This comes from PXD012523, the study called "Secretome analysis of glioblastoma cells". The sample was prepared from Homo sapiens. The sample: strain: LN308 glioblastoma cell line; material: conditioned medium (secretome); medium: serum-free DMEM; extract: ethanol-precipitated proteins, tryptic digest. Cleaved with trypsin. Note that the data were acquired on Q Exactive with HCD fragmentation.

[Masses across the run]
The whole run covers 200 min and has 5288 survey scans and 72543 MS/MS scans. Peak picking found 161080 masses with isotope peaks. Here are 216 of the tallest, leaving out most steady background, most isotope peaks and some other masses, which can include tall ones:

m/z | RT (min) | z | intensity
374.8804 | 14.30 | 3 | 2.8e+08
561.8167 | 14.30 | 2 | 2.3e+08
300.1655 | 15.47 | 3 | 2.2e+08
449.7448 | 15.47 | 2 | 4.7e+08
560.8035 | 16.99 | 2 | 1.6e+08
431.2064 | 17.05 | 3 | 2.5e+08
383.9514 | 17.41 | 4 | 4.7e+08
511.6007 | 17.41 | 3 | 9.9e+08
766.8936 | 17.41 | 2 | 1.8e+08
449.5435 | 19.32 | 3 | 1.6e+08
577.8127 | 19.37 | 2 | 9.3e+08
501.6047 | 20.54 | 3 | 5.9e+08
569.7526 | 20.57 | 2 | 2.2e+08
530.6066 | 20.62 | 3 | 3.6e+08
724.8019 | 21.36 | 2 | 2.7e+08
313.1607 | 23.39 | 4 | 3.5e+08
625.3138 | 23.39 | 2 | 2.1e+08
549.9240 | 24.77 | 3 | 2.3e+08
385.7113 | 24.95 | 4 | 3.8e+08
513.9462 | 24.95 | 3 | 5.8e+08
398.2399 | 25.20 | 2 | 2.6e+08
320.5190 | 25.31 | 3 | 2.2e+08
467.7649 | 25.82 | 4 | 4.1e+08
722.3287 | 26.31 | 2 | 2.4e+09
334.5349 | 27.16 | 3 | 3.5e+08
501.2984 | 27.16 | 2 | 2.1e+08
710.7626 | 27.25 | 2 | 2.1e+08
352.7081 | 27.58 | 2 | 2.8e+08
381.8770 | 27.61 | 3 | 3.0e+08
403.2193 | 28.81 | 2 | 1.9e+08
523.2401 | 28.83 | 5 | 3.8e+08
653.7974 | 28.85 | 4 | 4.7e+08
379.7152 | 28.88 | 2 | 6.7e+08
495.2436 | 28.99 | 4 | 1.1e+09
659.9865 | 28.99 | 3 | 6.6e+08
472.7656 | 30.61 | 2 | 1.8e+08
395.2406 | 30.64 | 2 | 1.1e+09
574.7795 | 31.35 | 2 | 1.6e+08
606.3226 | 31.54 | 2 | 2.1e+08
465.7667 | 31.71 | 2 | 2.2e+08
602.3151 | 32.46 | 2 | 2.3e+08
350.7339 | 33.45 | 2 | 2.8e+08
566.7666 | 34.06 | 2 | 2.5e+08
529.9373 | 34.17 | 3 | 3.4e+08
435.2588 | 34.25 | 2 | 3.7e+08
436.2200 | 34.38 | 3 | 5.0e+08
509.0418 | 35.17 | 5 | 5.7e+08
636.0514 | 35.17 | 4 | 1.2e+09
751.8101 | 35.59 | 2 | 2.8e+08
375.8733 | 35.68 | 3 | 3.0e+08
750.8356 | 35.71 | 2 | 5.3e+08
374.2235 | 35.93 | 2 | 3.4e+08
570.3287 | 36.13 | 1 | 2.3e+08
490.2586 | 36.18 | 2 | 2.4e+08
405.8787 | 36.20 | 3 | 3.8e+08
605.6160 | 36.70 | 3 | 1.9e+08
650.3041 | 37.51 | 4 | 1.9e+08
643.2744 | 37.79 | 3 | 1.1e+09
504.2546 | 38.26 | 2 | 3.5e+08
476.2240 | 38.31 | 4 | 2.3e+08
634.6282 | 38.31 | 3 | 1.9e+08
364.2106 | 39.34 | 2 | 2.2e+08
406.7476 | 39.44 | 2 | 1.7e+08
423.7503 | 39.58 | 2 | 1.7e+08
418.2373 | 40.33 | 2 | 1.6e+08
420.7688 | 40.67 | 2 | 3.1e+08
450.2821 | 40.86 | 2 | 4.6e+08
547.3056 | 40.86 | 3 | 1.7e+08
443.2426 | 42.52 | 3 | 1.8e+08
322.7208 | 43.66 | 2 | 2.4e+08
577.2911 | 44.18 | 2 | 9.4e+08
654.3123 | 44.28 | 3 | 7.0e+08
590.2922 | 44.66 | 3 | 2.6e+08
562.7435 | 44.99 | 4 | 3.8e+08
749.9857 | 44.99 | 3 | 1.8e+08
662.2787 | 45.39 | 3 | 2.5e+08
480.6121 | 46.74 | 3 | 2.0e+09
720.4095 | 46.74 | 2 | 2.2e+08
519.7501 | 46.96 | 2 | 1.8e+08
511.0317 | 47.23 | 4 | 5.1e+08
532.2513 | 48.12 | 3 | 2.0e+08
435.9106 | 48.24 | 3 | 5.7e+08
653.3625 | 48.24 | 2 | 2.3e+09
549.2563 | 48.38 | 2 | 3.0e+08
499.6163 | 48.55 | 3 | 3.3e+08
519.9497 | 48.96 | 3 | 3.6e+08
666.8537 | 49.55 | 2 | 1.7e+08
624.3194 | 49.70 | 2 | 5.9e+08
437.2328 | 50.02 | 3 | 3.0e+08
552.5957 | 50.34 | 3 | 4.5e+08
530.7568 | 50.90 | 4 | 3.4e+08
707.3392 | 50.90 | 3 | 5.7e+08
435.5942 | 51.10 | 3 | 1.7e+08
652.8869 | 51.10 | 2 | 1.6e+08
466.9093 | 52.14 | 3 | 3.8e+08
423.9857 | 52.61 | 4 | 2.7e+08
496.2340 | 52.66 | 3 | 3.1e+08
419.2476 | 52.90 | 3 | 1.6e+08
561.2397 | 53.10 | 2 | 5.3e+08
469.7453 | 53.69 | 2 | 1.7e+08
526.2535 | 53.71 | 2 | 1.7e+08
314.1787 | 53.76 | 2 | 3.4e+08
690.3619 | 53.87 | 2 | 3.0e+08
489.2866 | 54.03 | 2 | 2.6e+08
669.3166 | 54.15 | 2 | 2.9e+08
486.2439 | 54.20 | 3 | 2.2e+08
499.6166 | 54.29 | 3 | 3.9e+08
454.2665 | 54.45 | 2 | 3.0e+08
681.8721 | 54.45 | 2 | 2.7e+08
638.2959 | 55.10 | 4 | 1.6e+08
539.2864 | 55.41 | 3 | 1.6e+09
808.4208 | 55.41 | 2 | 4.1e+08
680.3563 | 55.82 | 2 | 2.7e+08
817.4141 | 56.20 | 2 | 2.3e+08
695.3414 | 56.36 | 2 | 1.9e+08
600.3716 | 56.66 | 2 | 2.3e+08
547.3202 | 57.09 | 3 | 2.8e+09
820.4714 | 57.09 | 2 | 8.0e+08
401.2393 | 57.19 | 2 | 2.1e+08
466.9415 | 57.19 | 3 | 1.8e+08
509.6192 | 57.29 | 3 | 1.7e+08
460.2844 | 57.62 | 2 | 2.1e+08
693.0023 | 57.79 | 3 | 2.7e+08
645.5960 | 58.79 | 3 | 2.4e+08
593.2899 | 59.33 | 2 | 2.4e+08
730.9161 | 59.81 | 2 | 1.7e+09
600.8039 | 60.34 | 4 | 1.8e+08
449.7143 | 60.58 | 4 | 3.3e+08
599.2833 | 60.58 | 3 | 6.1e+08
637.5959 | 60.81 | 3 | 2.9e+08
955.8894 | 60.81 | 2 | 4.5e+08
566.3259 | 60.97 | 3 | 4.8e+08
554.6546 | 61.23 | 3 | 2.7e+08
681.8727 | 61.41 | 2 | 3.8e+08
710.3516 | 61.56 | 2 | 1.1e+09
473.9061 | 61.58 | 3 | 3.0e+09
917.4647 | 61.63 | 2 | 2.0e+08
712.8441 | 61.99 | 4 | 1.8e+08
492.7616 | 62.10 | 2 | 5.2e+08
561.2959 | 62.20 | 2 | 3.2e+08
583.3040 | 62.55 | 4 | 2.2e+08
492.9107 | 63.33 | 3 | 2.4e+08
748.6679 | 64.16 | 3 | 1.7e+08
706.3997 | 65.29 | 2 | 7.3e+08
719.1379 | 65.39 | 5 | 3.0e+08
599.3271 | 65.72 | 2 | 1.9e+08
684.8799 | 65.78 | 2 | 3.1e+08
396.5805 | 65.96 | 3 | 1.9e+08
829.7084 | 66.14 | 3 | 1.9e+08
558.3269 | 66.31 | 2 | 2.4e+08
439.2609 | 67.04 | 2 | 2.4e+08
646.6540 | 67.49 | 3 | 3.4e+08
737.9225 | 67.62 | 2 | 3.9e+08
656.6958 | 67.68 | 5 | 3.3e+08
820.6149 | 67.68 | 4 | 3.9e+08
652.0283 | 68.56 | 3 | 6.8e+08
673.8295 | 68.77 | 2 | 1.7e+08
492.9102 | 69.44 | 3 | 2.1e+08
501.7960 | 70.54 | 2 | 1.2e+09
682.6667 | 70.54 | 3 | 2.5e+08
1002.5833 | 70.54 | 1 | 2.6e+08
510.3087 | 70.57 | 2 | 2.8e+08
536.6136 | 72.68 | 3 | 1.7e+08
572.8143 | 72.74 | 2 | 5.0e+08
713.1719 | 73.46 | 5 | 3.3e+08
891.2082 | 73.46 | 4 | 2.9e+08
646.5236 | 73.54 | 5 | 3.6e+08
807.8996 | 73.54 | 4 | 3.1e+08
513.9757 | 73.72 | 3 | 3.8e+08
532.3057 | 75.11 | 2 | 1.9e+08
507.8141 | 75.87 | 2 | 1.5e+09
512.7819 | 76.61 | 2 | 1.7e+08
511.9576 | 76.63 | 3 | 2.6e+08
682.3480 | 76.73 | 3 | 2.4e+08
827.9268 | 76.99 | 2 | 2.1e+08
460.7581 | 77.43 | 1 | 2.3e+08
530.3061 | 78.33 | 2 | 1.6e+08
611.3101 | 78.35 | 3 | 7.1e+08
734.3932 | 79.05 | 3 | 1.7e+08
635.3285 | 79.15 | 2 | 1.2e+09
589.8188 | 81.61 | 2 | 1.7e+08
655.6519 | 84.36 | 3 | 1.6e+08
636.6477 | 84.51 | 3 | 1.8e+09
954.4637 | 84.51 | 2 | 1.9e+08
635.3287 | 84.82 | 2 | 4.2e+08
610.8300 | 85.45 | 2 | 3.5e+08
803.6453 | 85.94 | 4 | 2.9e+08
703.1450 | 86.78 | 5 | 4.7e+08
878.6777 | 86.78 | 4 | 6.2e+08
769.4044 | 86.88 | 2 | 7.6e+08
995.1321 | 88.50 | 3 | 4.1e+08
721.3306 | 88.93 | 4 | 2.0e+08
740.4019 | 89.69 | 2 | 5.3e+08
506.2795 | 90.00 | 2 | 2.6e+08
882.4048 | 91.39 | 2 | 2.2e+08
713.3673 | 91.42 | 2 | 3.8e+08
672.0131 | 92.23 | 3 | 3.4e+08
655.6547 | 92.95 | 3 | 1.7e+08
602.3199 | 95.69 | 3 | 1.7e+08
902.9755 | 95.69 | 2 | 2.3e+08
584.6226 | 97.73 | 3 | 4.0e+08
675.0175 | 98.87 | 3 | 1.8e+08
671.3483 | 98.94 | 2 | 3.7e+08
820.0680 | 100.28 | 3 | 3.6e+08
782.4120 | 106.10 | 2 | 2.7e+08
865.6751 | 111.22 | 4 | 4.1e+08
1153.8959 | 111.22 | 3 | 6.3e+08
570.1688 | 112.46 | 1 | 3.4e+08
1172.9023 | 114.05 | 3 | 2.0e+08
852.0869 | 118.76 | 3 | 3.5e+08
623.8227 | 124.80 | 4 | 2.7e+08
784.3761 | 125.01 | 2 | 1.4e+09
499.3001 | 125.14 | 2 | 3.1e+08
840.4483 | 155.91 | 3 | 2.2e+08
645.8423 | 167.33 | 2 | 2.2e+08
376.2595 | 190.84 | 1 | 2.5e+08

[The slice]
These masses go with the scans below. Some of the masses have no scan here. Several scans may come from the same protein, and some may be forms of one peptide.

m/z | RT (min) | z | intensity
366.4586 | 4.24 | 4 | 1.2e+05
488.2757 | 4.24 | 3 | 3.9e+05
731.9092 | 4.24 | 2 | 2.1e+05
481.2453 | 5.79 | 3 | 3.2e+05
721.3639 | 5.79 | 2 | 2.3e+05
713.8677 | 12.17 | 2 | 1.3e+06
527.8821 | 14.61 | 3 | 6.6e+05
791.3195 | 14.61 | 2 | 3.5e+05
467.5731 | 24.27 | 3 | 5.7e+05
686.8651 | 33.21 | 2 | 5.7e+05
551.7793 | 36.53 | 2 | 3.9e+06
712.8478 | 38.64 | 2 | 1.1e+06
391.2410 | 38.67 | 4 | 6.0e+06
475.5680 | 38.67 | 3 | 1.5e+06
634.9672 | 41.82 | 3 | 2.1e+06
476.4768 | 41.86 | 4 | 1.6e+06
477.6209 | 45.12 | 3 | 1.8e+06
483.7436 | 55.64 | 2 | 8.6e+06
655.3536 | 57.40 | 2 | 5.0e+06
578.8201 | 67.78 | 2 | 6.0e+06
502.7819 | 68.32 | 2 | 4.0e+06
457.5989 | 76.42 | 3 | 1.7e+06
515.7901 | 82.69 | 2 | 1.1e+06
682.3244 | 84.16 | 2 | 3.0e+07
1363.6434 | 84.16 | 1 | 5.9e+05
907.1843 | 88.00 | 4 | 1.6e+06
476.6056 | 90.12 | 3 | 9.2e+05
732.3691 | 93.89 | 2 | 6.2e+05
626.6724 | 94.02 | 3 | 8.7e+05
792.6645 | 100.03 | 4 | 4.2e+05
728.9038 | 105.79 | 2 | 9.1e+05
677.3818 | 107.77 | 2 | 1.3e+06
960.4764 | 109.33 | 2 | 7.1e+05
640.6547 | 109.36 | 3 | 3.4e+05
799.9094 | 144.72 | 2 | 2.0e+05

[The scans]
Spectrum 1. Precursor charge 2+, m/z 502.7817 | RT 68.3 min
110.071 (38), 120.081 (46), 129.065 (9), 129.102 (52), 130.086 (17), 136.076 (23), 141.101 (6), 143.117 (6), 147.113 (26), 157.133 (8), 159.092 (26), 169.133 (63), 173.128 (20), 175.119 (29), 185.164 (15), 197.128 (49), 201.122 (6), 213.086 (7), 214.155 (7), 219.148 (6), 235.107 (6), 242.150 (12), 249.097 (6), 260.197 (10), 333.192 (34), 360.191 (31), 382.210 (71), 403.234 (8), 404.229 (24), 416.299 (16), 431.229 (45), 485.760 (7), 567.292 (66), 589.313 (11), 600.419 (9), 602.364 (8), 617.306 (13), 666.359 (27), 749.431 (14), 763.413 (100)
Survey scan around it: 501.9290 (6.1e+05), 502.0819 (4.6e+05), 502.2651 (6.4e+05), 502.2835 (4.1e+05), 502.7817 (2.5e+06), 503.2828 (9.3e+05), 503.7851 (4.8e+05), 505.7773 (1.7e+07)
Assignment: AGIPVYAWK 0.99
Matched peaks: 763.413 y6 | 382.210 y6++ | 567.292 y4 | 169.133 internal PV-CO | 129.102 y1-H2O | 197.128 internal PV | 431.229 internal PVYA | 333.192 y2 | 360.191 internal PVY | 666.359 y5 | 159.092 immonium W | 147.113 y1 | 404.229 y3 | 136.076 immonium Y | 130.086 y1-NH3 | 617.306 internal PVYAW | 242.150 b3 | 129.065 b2 | 214.155 a3 | 235.107 internal YA

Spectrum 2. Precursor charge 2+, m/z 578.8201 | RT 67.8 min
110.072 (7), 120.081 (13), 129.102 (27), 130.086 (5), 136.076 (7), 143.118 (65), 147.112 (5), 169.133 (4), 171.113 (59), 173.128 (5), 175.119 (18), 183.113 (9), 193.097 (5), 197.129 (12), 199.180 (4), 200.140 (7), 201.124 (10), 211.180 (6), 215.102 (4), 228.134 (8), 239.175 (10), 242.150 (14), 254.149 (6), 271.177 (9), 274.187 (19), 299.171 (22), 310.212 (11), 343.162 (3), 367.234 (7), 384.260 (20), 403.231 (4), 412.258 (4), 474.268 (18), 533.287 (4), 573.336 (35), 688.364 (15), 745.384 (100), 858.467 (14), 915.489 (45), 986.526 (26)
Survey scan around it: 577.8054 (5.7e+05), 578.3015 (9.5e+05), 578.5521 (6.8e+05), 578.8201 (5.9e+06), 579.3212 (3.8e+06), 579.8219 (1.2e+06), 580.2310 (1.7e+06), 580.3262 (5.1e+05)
Assignment: GLAGLGDVAEVR 0.99
Matched peaks: 745.384 y7 | 143.118 a2 | 171.113 b2 | 915.489 y9 | 573.336 y5 | 986.526 y10 | 299.171 b4 | 384.260 a5 | 274.187 y2 | 175.119 y1 | 474.268 y4 | 688.364 y6 | 858.467 y8 | 242.150 b3 | 271.177 a4 | 228.134 internal GLG | 403.231 y3 | 412.258 b5 | 215.102 internal DV | 343.162 internal GLGD

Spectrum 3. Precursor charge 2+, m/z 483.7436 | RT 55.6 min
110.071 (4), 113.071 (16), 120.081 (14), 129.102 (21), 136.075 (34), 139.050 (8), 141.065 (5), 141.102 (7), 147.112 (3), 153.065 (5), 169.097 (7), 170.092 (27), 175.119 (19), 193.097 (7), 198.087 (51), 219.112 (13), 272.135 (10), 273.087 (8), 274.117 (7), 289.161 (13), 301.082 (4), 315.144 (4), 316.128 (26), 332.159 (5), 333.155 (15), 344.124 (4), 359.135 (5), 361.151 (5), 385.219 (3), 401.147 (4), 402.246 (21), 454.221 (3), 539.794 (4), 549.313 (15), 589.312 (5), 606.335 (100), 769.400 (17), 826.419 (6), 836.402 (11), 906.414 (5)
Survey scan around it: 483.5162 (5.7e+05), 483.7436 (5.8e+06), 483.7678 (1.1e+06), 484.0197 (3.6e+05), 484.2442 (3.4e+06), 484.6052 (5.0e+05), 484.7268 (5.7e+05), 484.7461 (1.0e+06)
Assignment: [Delta:H(2)C(2)]-NGYGFINR 0.90
Matched peaks: 606.335 y5 | 198.087 b2 | 136.075 immonium Y | 170.092 a2 | 402.246 y3 | 175.119 y1 | 769.400 y6 | 113.071 a1 | 549.313 y4 | 333.155 a3 | 120.081 immonium F | 289.161 y2 | 272.135 y2-NH3 | 826.419 y7 | 141.065 b1 | 589.312 y5-NH3 | 361.151 b3 | 401.147 b4-NH3 | 344.124 b3-NH3 | 385.219 y3-NH3

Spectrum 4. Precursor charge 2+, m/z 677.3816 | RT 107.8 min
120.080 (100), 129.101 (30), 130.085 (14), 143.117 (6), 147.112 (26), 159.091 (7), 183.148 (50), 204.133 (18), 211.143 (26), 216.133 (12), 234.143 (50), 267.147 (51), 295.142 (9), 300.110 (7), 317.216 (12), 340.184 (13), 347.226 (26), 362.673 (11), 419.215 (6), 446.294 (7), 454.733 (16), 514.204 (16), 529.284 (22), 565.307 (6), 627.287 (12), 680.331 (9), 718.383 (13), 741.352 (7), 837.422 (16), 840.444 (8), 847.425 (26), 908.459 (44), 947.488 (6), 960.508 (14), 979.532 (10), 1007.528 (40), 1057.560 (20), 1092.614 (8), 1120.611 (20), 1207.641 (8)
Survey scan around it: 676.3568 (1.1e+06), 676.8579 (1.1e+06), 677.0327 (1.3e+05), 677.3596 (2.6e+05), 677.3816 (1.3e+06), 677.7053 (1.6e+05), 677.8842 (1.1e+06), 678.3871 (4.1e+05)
Assignment: C[Pyro-carbamidomethyl]RVDLPLAVLSK 0.75
Matched peaks: 183.148 internal LP-CO | 234.143 y2 | 908.459 b8 | 1007.528 b9 | 129.101 y1-H2O | 147.112 y1 | 211.143 internal LP | 347.226 y3 | 1120.611 b10 | 514.204 b4 | 454.733 b8++ | 837.422 b7 | 130.085 y1-NH3 | 216.133 y2-H2O | 627.287 b5 | 362.673 b6++ | 979.532 a9 | 1207.641 b11 | 1092.614 a10 | 300.110 b2 | 446.294 y4 | 419.215 b7++

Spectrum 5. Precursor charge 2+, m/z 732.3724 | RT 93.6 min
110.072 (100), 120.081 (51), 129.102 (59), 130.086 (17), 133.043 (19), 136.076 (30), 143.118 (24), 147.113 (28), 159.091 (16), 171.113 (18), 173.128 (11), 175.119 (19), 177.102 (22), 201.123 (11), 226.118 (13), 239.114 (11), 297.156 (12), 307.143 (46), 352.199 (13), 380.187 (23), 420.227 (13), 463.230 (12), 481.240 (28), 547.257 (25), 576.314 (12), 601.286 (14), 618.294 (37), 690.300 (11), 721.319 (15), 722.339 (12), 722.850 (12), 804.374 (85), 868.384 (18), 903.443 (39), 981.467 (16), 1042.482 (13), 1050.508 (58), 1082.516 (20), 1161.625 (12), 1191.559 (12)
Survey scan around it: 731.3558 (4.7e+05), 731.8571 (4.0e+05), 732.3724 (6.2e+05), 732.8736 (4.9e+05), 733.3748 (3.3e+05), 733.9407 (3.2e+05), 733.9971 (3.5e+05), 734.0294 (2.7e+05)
Assignment: GLGSVFVWASGNGGR 0.99
Matched peaks: 804.374 y8 | 1050.508 y10 | 120.081 immonium F | 903.443 y9 | 618.294 y7 | 547.257 y6 | 143.118 a2 | 175.119 y1 | 171.113 b2 | 159.091 immonium W | 297.156 b4-H2O

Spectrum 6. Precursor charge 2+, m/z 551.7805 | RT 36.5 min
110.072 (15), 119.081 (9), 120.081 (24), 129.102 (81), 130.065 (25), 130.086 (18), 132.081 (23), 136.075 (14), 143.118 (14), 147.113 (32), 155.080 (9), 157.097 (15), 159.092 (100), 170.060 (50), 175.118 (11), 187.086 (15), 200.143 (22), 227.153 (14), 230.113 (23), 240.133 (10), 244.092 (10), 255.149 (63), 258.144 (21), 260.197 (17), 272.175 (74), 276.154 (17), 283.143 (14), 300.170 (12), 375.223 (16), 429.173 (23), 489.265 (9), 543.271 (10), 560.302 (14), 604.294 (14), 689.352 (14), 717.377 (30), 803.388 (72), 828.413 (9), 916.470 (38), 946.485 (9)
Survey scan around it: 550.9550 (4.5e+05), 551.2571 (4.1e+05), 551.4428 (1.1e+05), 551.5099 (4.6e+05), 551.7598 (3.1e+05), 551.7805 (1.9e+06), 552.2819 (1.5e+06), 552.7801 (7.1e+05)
Assignment: WLNENAVEK 0.99
Matched peaks: 159.092 immonium W | 129.102 y1-H2O | 272.175 a2 | 803.388 y7 | 916.470 y8 | 147.113 y1 | 429.173 internal NENA | 258.144 y2-H2O | 130.086 y1-NH3 | 276.154 y2 | 375.223 y3 | 689.352 y6 | 560.302 y5 | 300.170 b2 | 543.271 parent-NH3++ | 244.092 internal NE

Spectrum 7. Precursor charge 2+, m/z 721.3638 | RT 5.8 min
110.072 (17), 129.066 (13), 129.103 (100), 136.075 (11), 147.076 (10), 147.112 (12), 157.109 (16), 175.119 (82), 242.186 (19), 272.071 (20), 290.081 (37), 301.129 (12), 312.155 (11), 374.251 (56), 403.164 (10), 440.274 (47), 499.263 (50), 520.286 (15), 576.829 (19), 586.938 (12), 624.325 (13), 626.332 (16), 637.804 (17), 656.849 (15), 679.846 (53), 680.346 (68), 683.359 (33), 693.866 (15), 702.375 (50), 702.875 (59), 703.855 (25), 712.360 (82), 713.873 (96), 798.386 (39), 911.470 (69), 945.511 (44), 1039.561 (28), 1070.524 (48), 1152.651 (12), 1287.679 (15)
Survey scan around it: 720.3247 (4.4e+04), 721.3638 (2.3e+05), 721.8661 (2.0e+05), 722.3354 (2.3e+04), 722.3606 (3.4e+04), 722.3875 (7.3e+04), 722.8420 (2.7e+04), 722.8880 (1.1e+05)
Assignment: EC[Carbamidomethyl]LKLDQDHKR 0.99
Matched peaks: 175.119 y1 | 712.360 parent-H2O++ | 911.470 y7 | 440.274 y3 | 798.386 y6 | 290.081 b2 | 683.359 y5 | 1039.561 y8 | 272.071 b2-H2O | 576.829 y9++ | 110.072 immonium H | 626.332 b5-H2O | 157.109 y1-H2O | 520.286 y8++ | 656.849 y10++ | 1152.651 y9 | 403.164 b3

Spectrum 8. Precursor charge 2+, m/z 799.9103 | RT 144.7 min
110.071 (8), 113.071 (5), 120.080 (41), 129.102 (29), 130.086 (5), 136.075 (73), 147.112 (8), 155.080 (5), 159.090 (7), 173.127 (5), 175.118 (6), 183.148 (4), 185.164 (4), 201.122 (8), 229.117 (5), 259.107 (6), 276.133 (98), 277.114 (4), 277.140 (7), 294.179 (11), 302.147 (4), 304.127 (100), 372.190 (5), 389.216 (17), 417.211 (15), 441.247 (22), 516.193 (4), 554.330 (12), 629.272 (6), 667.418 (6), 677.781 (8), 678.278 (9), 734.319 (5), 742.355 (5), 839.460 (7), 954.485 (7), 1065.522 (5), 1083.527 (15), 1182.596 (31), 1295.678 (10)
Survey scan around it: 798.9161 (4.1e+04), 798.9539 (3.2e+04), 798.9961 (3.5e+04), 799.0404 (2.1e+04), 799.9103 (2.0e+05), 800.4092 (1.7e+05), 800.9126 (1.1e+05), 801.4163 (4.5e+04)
Assignment: [Delta:H(2)C(2)]-NYIVEDGDIIFFK 0.85
Matched peaks: 304.127 b2 | 276.133 a2 | 136.075 immonium Y | 120.080 immonium F | 1182.596 y10 | 129.102 y1-H2O | 441.247 y3 | 389.216 a3 | 417.211 b3 | 1083.527 y9 | 554.330 y4 | 294.179 y2 | 1295.678 y11 | 147.112 y1 | 201.122 internal VE-CO | 839.460 y7 | 954.485 y8 | 667.418 y5 | 229.117 internal VE | 113.071 a1 | 1065.522 y9-H2O | 130.086 y1-NH3

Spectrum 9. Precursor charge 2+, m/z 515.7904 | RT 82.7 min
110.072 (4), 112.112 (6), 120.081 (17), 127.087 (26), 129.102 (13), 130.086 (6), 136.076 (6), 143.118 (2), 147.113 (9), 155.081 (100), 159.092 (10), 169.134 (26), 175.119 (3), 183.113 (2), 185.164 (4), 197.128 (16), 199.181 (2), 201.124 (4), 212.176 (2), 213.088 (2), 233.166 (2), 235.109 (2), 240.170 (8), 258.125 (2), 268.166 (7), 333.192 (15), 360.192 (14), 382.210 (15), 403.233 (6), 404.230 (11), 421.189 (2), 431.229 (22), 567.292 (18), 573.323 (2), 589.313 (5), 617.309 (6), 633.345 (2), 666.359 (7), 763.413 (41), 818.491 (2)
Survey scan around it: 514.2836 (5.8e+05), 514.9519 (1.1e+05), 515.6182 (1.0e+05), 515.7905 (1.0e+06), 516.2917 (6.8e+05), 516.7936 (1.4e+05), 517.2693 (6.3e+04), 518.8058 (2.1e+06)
Relative to scan 1, this peptide measures about 26.02 Da heavier. Recurring here: that scan's y1, y2, y3, y4, y5, y6 and y6++. Shifted by that mass: scan 1's b2 to 155.081, b3 to 268.166.
Assignment: [Delta:H(2)C(2)]-AGIPVYAWK 0.85
Matched peaks: 155.081 b2 | 763.413 y6 | 169.134 internal PV-CO | 127.087 a2 | 431.229 internal PVYA | 567.292 y4 | 197.128 internal PV | 333.192 y2 | 382.210 y6++ | 360.192 internal PVY | 129.102 y1-H2O | 404.230 y3 | 159.092 immonium W | 147.113 y1 | 240.170 a3 | 268.166 b3 | 666.359 y5 | 136.076 immonium Y | 130.086 y1-NH3 | 617.309 internal PVYAW | 235.109 internal YA | 258.125 internal AW | 421.189 internal YAW

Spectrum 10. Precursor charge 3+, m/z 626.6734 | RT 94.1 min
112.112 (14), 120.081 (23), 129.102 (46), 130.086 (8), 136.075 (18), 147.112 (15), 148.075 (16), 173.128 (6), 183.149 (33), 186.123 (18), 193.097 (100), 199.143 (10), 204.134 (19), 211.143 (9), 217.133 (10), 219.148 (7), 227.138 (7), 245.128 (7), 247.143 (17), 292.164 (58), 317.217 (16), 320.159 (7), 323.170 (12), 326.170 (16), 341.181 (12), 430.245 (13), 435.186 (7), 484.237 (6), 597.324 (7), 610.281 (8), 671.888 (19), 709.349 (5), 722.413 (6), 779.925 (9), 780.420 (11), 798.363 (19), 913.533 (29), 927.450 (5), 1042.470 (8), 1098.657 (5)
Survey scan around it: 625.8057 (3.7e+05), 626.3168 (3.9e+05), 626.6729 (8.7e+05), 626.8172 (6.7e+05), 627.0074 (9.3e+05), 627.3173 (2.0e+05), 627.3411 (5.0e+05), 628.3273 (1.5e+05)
Assignment: [Carbamidomethyl]-YVDTPFGKPSDALILGK 0.70
Matched peaks: 193.097 a1 | 292.164 a2 | 129.102 y1-H2O | 913.533 y9 | 120.081 immonium F | 671.888 y13++ | 204.134 y2 | 136.075 immonium Y | 186.123 y2-H2O | 317.217 y3 | 147.112 y1 | 430.245 internal PFGK | 780.420 y15++ isotope | 217.133 internal PF-CO | 779.925 y15++ | 130.086 y1-NH3 | 320.159 b2 | 245.128 internal PF | 435.186 b3 | 597.324 internal PSDALI | 484.237 internal PSDAL | 722.413 y14++ | 1098.657 y11

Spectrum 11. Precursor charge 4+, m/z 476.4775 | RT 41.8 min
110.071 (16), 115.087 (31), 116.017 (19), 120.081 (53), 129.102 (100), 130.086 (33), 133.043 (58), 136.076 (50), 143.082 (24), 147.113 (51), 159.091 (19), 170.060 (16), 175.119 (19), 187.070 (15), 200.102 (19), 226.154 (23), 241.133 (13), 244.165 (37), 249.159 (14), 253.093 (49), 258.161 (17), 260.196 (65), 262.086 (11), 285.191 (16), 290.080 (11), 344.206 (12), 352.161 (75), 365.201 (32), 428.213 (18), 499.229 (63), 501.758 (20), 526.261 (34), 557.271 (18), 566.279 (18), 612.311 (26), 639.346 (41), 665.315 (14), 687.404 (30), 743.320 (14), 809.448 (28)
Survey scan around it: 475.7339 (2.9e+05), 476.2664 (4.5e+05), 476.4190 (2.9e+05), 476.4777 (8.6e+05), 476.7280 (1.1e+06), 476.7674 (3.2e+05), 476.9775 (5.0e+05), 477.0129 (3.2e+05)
Assignment: DHVFLC[Carbamidomethyl]EGEEPKSDLK 0.99
Matched peaks: 129.102 y1-H2O | 352.161 b3 | 260.196 y2 | 499.229 b4 | 133.043 immonium C(cam) | 120.081 immonium F | 147.113 y1 | 253.093 b2 | 130.086 y1-NH3 | 687.404 y6 | 612.311 b5 | 226.154 internal PK | 501.758 y9++ | 557.271 y10-H2O++ | 428.213 internal PKSD | 566.279 y10++ | 110.071 immonium H | 187.070 internal EG | 344.206 y6++ | 262.086 internal C[Carbamidomethyl]E-CO | 290.080 internal C[Carbamidomethyl]E

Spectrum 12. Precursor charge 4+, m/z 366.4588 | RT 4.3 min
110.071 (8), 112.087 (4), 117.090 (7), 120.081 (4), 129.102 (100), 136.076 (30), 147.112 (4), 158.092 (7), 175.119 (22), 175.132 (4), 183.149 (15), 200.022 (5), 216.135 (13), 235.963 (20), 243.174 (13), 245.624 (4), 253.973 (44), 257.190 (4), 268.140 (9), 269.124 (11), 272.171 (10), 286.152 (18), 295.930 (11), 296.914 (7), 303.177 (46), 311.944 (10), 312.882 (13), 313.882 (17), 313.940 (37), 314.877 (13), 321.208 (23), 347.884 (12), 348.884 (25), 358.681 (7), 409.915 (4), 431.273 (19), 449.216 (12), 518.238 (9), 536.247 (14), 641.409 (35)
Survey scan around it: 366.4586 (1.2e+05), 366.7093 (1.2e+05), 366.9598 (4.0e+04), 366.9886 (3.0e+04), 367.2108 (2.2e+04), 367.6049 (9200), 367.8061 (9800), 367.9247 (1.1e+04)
Assignment: ERYSASKPLKGAR 0.99
Matched peaks: 303.177 y3 | 641.409 y6 | 136.076 immonium Y | 321.208 y6++ | 175.119 y1 | 431.273 y4 | 286.152 b2 | 536.247 b4 | 449.216 b3 | 269.124 b2-NH3 | 268.140 b2-H2O | 518.238 b4-H2O | 158.092 y1-NH3 | 112.087 immonium R-NH3

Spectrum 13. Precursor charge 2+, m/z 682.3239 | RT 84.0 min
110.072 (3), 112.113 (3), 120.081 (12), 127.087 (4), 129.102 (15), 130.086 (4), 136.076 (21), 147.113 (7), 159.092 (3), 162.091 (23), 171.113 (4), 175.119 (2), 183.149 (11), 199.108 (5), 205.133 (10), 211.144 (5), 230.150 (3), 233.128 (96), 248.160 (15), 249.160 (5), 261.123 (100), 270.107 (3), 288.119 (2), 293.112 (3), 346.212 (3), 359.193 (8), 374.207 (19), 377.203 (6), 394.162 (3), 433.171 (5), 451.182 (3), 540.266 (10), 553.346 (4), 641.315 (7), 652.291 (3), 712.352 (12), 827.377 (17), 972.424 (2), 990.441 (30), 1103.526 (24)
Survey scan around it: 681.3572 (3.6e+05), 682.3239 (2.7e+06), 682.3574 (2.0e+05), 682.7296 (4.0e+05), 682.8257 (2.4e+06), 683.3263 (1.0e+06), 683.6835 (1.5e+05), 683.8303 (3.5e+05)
Assignment: M[Oxidation]LLDYSVYMGR 0.85; M[Oxidation]LLYDSVYMGR 0.05
These differ by one swap of neighbours.
Matched peaks for the first candidate: 261.123 b2 | 233.128 a2 | 990.441 y8 | 1103.526 y9 | 136.076 immonium Y | 374.207 b3 | 712.352 y6 | 652.291 b5 | 346.212 a3 | 972.424 y8-H2O | 175.119 y1

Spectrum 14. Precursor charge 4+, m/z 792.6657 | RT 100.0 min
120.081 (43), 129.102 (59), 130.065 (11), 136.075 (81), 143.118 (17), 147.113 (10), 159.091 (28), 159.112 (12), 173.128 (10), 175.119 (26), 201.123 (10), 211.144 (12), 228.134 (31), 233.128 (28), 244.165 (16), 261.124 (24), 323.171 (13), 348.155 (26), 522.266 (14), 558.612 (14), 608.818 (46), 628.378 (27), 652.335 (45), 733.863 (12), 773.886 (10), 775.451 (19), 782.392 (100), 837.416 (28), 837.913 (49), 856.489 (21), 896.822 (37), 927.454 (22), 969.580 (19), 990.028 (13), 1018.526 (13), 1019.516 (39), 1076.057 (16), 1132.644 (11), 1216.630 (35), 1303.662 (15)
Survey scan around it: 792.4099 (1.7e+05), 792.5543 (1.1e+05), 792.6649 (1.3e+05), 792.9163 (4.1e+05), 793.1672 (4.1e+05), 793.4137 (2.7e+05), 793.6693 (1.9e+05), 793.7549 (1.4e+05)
Assignment: LKEWSLVLYGTSVQPYSPTNEFPKVER 0.90
Matched peaks: 782.392 y13++ | 136.075 immonium Y | 837.913 y14-NH3++ | 608.818 y10++ | 652.335 y11++ | 120.081 immonium F | 1216.630 y10 | 228.134 internal VQ | 159.091 immonium W | 233.128 internal PY-CO | 837.416 y14-H2O++ | 628.378 y5 | 348.155 internal PYS | 175.119 y1 | 261.124 internal PY | 856.489 b7 | 969.580 b8 | 775.451 y6 | 1303.662 y11 | 1018.526 y8 | 733.863 y12++ | 1132.644 b9 | 201.123 internal SL | 173.128 internal SL-CO | 773.886 y13-NH3++

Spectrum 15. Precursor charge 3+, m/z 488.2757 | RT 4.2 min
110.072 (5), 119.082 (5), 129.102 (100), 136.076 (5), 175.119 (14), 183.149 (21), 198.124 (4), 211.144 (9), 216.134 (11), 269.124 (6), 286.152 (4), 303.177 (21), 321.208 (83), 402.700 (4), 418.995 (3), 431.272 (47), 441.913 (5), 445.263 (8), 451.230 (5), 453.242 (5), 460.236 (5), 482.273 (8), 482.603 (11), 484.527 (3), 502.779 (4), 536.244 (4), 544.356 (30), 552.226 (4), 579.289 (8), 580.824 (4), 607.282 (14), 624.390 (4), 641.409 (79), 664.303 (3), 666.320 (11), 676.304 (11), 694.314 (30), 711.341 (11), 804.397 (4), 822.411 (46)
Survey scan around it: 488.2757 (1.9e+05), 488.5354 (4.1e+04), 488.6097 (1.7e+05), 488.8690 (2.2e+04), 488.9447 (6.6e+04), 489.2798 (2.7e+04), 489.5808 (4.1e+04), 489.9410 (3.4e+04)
The same neutral mass as scan 12, at another charge and at about the same time. The peaks in common include scan 12's b2, b4, y1, y3, y4, y6 and y6++.
Assignment: ERYSASKPLKGAR 0.99
Matched peaks: 321.208 y6++ | 641.409 y6 | 431.272 y4 | 822.411 b7 | 544.356 y5 | 694.314 b6 | 303.177 y3 | 183.149 internal PL-CO | 175.119 y1 | 607.282 b5 | 216.134 internal SK | 676.304 b6-H2O | 482.603 parent-NH3+++ | 666.320 a6 | 211.144 internal PL | 579.289 a5 | 445.263 y12+++ | 482.273 parent-H2O+++ | 269.124 b2-NH3 | 460.236 b8++ | 451.230 b8-H2O++ | 136.076 immonium Y | 286.152 b2 | 198.124 internal SK-H2O | 536.244 b4 | 804.397 b7-H2O | 402.700 b7-H2O++ | 580.824 b10++

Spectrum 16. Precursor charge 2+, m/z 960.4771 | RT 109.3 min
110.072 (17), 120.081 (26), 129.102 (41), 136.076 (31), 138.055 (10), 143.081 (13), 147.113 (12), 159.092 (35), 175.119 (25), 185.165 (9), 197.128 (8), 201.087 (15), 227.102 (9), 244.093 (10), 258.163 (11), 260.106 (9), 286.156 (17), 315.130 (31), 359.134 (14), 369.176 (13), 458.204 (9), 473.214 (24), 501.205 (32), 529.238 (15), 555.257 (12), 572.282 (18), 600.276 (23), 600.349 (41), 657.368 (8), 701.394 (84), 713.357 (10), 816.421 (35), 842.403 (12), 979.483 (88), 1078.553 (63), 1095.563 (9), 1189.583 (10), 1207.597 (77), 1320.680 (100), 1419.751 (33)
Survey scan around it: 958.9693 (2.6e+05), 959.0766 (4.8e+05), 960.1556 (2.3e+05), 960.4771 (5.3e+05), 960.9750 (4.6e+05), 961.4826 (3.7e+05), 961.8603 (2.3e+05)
Assignment: AAGDWVLEVYDTPSQLR 0.99
Matched peaks: 1320.680 y11 | 979.483 y8 | 701.394 y6 | 1207.597 y10 | 1078.553 y9 | 600.349 y5 | 159.092 immonium W | 816.421 y7 | 1419.751 y12 | 501.205 b5 | 136.076 immonium Y | 315.130 b4 | 175.119 y1 | 473.214 a5 | 600.276 b6 | 572.282 a6 | 286.156 internal WV | 359.134 internal GDW | 143.081 b2 | 842.403 b8 | 1189.583 y10-H2O | 713.357 b7 | 244.093 internal AGD | 458.204 internal GDWV

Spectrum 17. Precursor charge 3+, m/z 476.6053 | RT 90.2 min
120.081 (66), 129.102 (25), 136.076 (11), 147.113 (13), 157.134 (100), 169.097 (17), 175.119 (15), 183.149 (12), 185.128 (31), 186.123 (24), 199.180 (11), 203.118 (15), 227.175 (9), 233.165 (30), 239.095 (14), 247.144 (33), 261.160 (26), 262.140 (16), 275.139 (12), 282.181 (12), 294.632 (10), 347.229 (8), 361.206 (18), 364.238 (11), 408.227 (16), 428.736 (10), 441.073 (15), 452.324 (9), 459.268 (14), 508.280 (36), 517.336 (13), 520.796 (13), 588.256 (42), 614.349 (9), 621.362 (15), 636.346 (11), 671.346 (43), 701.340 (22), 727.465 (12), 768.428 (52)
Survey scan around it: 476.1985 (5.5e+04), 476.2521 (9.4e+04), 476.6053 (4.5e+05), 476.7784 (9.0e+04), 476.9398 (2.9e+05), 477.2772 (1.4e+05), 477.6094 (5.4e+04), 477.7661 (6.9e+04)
Assignment: [Carbamidomethyl]-C[Carbamidomethyl]RVDLPLAVLSK 0.30
Matched peaks: 588.256 b4 | 129.102 y1-H2O | 701.340 b5 | 517.336 y5 | 147.113 y1 | 727.465 y7 | 364.238 y7++ | 294.632 b4++ | 347.229 y3

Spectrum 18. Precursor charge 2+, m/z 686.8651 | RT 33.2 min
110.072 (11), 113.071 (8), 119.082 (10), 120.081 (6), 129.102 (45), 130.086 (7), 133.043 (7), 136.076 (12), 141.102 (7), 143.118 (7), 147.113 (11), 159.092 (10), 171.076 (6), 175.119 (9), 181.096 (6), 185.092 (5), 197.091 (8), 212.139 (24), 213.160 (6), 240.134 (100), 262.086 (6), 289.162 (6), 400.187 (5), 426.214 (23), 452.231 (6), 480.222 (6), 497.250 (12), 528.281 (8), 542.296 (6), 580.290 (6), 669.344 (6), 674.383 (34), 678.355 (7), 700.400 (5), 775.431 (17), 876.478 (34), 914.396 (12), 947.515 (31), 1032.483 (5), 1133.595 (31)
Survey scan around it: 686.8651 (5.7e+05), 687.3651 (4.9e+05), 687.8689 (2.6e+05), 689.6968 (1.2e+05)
Assignment: [Delta:H(2)C(2)]-VNWATTPSSQKK 0.85
Matched peaks: 240.134 b2 | 129.102 y1-H2O | 674.383 y6 | 876.478 y8 | 1133.595 y10 | 947.515 y9 | 212.139 a2 | 426.214 b3 | 775.431 y7 | 497.250 b4 | 147.113 y1 | 159.092 immonium W | 528.281 internal PSSQK | 130.086 y1-NH3 | 678.355 parent-NH3++ | 580.290 b5-H2O | 480.222 b4-NH3 | 185.092 internal PS

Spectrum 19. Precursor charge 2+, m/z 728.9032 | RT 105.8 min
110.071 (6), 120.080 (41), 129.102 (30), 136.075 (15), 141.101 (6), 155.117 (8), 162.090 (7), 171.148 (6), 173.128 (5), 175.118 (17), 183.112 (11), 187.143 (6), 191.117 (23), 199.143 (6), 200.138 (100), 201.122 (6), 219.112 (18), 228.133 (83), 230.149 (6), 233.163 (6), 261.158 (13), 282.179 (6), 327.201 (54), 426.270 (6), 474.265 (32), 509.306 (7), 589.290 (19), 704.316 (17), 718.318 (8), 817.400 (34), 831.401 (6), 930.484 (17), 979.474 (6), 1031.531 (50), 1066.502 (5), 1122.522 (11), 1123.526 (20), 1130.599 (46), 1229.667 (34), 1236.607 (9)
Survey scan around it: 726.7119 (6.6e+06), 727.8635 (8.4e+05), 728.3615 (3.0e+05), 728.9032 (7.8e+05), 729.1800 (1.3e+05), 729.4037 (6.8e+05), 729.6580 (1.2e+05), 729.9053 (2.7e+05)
Assignment: NIVVTILDDGIER 0.99
Matched peaks: 200.138 a2 | 228.133 b2 | 327.201 b3 | 1031.531 y9 | 1130.599 y10 | 1229.667 y11 | 817.400 y7 | 474.265 y4 | 589.290 y5 | 175.118 y1 | 704.316 y6 | 930.484 y8 | 183.112 internal VT-H2O | 509.306 b5-H2O | 201.122 internal VT | 171.148 internal VV-CO | 199.143 internal VV | 426.270 b4 | 173.128 internal VT-CO

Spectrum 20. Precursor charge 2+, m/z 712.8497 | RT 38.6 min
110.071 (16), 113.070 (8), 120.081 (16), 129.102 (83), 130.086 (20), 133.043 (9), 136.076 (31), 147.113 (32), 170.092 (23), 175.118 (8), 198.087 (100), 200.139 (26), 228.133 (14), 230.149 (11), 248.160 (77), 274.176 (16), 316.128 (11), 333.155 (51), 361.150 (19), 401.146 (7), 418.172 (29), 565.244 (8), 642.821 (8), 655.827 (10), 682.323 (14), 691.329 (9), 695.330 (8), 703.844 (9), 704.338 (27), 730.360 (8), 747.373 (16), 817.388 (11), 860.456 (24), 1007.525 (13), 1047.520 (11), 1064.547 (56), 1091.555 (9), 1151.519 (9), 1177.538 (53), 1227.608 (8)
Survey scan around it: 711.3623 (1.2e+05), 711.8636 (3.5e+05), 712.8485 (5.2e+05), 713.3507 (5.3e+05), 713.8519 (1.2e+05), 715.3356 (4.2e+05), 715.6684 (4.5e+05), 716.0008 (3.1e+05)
Compared with scan 3, the neutral mass is about 458.21 Da heavier. The peaks in common include scan 3's b2 and b3. Shifted by that mass: that scan's y2 to 747.373 (y6 here), y3 to 860.456 (y7 here), y4 to 1007.525 (y8 here), y5 to 1064.547 (y9 here), y6 to 1227.608 (y10 here).
Assignment: [Delta:H(2)C(2)]-NGYGFINRNDTK 0.85
Matched peaks: 198.087 b2 | 129.102 y1-H2O | 248.160 y2 | 1064.547 y9 | 1177.538 b10 | 333.155 a3 | 147.113 y1 | 136.076 immonium Y | 418.172 b4 | 704.338 parent-NH3++ | 200.139 internal IN-CO | 860.456 y7 | 170.092 a2 | 130.086 y1-NH3 | 361.150 b3 | 747.373 y6 | 120.081 immonium F | 228.133 internal IN | 1007.525 y8 | 1047.520 y9-NH3 | 230.149 y2-H2O | 703.844 parent-H2O++ | 113.070 a1 | 1227.608 y10 | 565.244 b5 | 642.821 y11++ | 401.146 b4-NH3

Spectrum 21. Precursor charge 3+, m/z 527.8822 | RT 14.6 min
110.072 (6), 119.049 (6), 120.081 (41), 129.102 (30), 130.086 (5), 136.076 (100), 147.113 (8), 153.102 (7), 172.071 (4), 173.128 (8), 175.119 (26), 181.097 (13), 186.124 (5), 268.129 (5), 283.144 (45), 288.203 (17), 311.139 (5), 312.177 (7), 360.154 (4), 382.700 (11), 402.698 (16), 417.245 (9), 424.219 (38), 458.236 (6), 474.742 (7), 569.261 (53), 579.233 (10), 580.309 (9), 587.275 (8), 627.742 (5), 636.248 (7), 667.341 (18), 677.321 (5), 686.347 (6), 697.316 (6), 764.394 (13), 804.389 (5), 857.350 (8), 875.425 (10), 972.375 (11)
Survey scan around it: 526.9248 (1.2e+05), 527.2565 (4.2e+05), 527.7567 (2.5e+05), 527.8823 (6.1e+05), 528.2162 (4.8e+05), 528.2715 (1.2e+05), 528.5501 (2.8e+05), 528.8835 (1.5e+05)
Assignment: YFNGQDC[Carbamidomethyl]QPC[Carbamidomethyl]HR 0.99
Matched peaks: 136.076 immonium Y | 569.261 y4 | 283.144 a2 | 120.081 immonium F | 175.119 y1 | 972.375 y7 | 579.233 y9++ | 857.350 y6 | 636.248 y10++ | 312.177 y2 | 697.316 y5 | 110.072 immonium H | 627.742 y10-NH3++ | 311.139 b2 | 172.071 internal NG

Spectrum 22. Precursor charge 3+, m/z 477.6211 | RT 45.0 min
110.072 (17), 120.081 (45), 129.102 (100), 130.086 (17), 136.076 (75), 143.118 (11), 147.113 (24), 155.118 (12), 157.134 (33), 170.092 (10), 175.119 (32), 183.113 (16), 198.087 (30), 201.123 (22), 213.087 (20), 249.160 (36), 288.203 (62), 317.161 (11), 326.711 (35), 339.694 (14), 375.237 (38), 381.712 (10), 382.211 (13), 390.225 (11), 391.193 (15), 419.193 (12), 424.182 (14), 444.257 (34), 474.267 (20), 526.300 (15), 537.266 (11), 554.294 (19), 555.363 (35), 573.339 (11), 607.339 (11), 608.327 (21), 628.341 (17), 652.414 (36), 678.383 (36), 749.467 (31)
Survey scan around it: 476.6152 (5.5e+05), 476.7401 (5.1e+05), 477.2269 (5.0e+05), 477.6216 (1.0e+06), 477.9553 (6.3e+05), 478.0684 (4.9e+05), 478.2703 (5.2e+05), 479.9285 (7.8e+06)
Assignment: unassigned

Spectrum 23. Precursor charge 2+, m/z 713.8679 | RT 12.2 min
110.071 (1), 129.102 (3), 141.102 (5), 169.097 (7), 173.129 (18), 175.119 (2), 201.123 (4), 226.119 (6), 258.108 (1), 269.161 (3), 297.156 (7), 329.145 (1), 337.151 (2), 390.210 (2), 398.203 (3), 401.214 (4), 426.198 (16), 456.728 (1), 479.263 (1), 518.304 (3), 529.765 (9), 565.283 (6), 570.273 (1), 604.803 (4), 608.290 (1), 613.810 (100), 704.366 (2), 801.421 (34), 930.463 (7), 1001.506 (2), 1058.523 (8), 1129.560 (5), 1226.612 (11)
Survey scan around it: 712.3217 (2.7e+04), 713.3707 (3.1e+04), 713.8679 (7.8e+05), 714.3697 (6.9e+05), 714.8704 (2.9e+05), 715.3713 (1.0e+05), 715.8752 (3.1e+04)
Assignment: SIPAGAEPGEKGSAR 0.99
Matched peaks: 613.810 y13++ | 801.421 y8 | 173.129 a2 | 426.198 internal PAGAE | 1226.612 y13 | 529.765 y11++ | 1058.523 y11 | 169.097 internal PA | 930.463 y9 | 297.156 internal PAGA | 565.283 y12++ | 226.119 internal PAG | 141.102 internal PA-CO | 1129.560 y12 | 201.123 b2 | 604.803 y13-H2O++ | 401.214 y8++ | 518.304 y5 | 175.119 y1 | 1001.506 y10 | 704.366 y7 | 390.210 y4 | 456.728 y9-H2O++ | 479.263 b6-H2O | 258.108 internal GAE | 329.145 internal AGAE

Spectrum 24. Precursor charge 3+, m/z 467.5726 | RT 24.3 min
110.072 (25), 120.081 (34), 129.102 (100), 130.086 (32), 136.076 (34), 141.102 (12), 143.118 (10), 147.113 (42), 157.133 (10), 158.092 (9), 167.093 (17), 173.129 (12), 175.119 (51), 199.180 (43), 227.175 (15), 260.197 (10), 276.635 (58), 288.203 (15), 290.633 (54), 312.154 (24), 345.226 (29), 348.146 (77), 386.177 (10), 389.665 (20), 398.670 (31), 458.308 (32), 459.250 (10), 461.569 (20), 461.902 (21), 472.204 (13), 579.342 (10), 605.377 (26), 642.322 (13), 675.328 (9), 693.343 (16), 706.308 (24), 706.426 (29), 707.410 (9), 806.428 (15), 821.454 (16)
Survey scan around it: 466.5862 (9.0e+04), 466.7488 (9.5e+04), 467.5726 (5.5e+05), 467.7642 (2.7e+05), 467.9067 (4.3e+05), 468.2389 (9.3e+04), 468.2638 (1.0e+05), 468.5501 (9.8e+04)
Assignment: NRDH[Carbamidomethyl]DTFLAVR 0.90
Matched peaks: 348.146 b5++ | 290.633 b4++ | 175.119 y1 | 120.081 immonium F | 458.308 y4 | 398.670 b6++ | 345.226 y3 | 706.426 y6 | 605.377 y5 | 110.072 immonium H | 461.902 parent-H2O+++ isotope | 389.665 b6-H2O++ | 461.569 parent-H2O+++ | 821.454 y7 | 472.204 b7++ | 386.177 b3 | 158.092 y1-NH3

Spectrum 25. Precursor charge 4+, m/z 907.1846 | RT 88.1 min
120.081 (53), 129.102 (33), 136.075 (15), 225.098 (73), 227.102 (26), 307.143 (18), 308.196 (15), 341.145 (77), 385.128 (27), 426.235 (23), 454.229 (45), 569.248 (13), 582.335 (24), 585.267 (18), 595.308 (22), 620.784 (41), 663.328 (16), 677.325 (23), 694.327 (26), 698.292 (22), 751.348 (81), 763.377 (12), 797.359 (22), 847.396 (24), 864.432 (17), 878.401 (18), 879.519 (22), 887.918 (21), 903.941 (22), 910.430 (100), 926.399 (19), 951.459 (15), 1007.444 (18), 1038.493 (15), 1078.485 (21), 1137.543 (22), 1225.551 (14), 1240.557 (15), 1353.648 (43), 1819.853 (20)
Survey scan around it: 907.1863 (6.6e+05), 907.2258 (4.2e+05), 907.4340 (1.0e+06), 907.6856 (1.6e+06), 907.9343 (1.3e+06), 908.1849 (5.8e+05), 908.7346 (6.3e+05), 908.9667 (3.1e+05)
Assignment: no peptide assigned

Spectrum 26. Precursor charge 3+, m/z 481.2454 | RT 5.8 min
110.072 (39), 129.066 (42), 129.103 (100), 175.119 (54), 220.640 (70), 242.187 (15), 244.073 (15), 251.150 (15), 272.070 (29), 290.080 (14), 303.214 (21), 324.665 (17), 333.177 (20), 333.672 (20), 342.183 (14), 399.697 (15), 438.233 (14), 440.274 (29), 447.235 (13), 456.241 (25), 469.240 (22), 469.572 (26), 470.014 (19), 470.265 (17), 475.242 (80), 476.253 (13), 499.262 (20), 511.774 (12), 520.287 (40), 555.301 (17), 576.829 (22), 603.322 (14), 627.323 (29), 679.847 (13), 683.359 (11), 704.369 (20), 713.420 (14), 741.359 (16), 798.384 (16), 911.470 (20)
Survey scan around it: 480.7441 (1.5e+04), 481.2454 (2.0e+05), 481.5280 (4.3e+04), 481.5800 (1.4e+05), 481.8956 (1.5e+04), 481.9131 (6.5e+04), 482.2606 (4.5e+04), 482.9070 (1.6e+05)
Same neutral mass as scan 7, at another charge and at about the same time. The peaks in common include that scan's b2, y1, y3, y5, y6, y7, y8++ and y9++.
Assignment: EC[Carbamidomethyl]LKLDQDHKR 0.99
Matched peaks: 475.242 parent-H2O+++ | 220.640 y3++ | 175.119 y1 | 520.287 y8++ | 110.072 immonium H | 272.070 b2-H2O | 440.274 y3 | 627.323 b5-NH3 | 456.241 y7++ | 576.829 y9++ | 303.214 y2 | 911.470 y7 | 333.177 y5-H2O++ | 333.672 y5-NH3++ | 555.301 y4 | 741.359 b6-H2O | 798.384 y6 | 242.187 internal LK | 399.697 y6++ | 342.183 y5++ | 290.080 b2 | 438.233 y10+++ | 447.235 y7-H2O++ | 511.774 y8-NH3++ | 683.359 y5

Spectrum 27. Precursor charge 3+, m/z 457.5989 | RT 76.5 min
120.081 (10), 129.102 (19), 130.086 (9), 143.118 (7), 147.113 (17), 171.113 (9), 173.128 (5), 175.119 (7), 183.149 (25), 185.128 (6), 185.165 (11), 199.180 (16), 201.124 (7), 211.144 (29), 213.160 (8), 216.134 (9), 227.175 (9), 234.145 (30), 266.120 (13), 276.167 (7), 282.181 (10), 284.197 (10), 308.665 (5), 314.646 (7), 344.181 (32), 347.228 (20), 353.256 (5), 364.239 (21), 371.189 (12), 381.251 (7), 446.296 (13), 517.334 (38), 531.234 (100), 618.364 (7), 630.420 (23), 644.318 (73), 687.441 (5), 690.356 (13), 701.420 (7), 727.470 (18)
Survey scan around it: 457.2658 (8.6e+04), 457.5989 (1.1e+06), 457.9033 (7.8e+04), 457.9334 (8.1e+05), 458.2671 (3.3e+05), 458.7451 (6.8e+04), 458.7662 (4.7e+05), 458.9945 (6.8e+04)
Assignment: C[Carbamidomethyl]RVDLPLAVLSK 0.99
Matched peaks: 531.234 b4 | 644.318 b5 | 517.334 y5 | 234.145 y2 | 211.144 internal LP | 183.149 internal LP-CO | 630.420 y6 | 364.239 y7++ | 347.228 y3 | 129.102 y1-H2O | 727.470 y7 | 147.113 y1 | 266.120 b4++ | 446.296 y4 | 371.189 b6++ | 185.165 internal VL-CO | 282.181 internal PLA | 284.197 internal LAV | 130.086 y1-NH3 | 171.113 internal AV | 216.134 y2-H2O | 213.160 internal VL | 381.251 internal PLAV | 201.124 internal LS | 143.118 internal AV-CO | 185.128 internal LA | 173.128 internal LS-CO

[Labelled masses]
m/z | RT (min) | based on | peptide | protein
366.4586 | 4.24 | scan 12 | ERYSASKPLKGAR | AHCY
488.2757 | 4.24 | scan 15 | ERYSASKPLKGAR | AHCY
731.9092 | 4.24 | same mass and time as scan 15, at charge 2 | ERYSASKPLKGAR | AHCY
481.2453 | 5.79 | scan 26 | EC[Carbamidomethyl]LKLDQDHKR | DNAJC3
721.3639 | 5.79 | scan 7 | EC[Carbamidomethyl]LKLDQDHKR | DNAJC3
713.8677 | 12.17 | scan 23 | SIPAGAEPGEKGSAR | JPT2
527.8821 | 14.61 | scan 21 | YFNGQDC[Carbamidomethyl]QPC[Carbamidomethyl]HR | PCSK5
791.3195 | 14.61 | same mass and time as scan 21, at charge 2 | YFNGQDC[Carbamidomethyl]QPC[Carbamidomethyl]HR | PCSK5
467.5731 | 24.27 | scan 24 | NRDH[Carbamidomethyl]DTFLAVR | LMAN2
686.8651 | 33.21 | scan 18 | [Delta:H(2)C(2)]-VNWATTPSSQKK | TIAL1 (or a close relative)
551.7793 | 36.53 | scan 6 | WLNENAVEK | AHCY
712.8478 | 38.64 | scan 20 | [Delta:H(2)C(2)]-NGYGFINRNDTK | YBX1 (or a close relative)
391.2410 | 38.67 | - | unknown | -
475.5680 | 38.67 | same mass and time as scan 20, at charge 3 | [Delta:H(2)C(2)]-NGYGFINRNDTK | YBX1 (or a close relative)
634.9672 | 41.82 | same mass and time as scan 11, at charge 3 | DHVFLC[Carbamidomethyl]EGEEPKSDLK | JPT2
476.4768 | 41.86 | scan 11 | DHVFLC[Carbamidomethyl]EGEEPKSDLK | JPT2
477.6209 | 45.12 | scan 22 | unknown | -
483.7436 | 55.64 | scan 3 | [Delta:H(2)C(2)]-NGYGFINR | YBX1 (or a close relative)
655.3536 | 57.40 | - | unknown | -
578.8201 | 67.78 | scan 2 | GLAGLGDVAEVR | PYGB
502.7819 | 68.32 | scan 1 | AGIPVYAWK | AHCY
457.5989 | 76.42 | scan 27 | C[Carbamidomethyl]RVDLPLAVLSK | DCTPP1
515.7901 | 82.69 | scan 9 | [Delta:H(2)C(2)]-AGIPVYAWK | AHCY
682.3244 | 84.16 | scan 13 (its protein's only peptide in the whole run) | M[Oxidation]LLDYSVYMGR | TEX2 (rests on one peptide)
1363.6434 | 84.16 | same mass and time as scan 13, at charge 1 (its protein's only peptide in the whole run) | M[Oxidation]LLDYSVYMGR | TEX2 (rests on one peptide)
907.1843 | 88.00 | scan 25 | unknown | -
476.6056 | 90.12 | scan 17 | [Carbamidomethyl]-C[Carbamidomethyl]RVDLPLAVLSK (only a guess) | DCTPP1, if the peptide is right
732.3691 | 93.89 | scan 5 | GLGSVFVWASGNGGR | PCSK5
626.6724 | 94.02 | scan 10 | [Carbamidomethyl]-YVDTPFGKPSDALILGK (uncertain) | MTAP, if the peptide is right
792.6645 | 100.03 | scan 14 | LKEWSLVLYGTSVQPYSPTNEFPKVER | PCSK5
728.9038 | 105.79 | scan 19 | NIVVTILDDGIER | PCSK5
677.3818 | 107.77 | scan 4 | C[Pyro-carbamidomethyl]RVDLPLAVLSK (uncertain) | DCTPP1, if the peptide is right
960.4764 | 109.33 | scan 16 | AAGDWVLEVYDTPSQLR | PCSK5
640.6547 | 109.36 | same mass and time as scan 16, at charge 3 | AAGDWVLEVYDTPSQLR | PCSK5
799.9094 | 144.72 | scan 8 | [Delta:H(2)C(2)]-NYIVEDGDIIFFK | OLA1

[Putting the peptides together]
- Scans 1, 6, 9, 12 and 15: 3 peptides of Adenosylhomocysteinase (AHCY, P23526). These scans cover residues 37-49, 95-103 and 310-318 of its 432 residues.
- Scans 3 and 20: 2 peptides of Y-box-binding protein 1 (YBX1, P67809). These scans cover residues 70-81 of its 324 residues. Each could also come from a close relative.
- Scans 5, 14, 16, 19 and 21: 5 peptides of Proprotein convertase subtilisin/kexin type 5 (PCSK5, Q92824). These scans cover residues 164-176, 302-316, 564-580, 588-614 and 776-787 of its 1860 residues.
- Scans 11 and 23: 2 peptides of Jupiter microtubule associated homolog 2 (JPT2, Q9H910). These scans cover residues 113-128 and 132-146 of its 190 residues.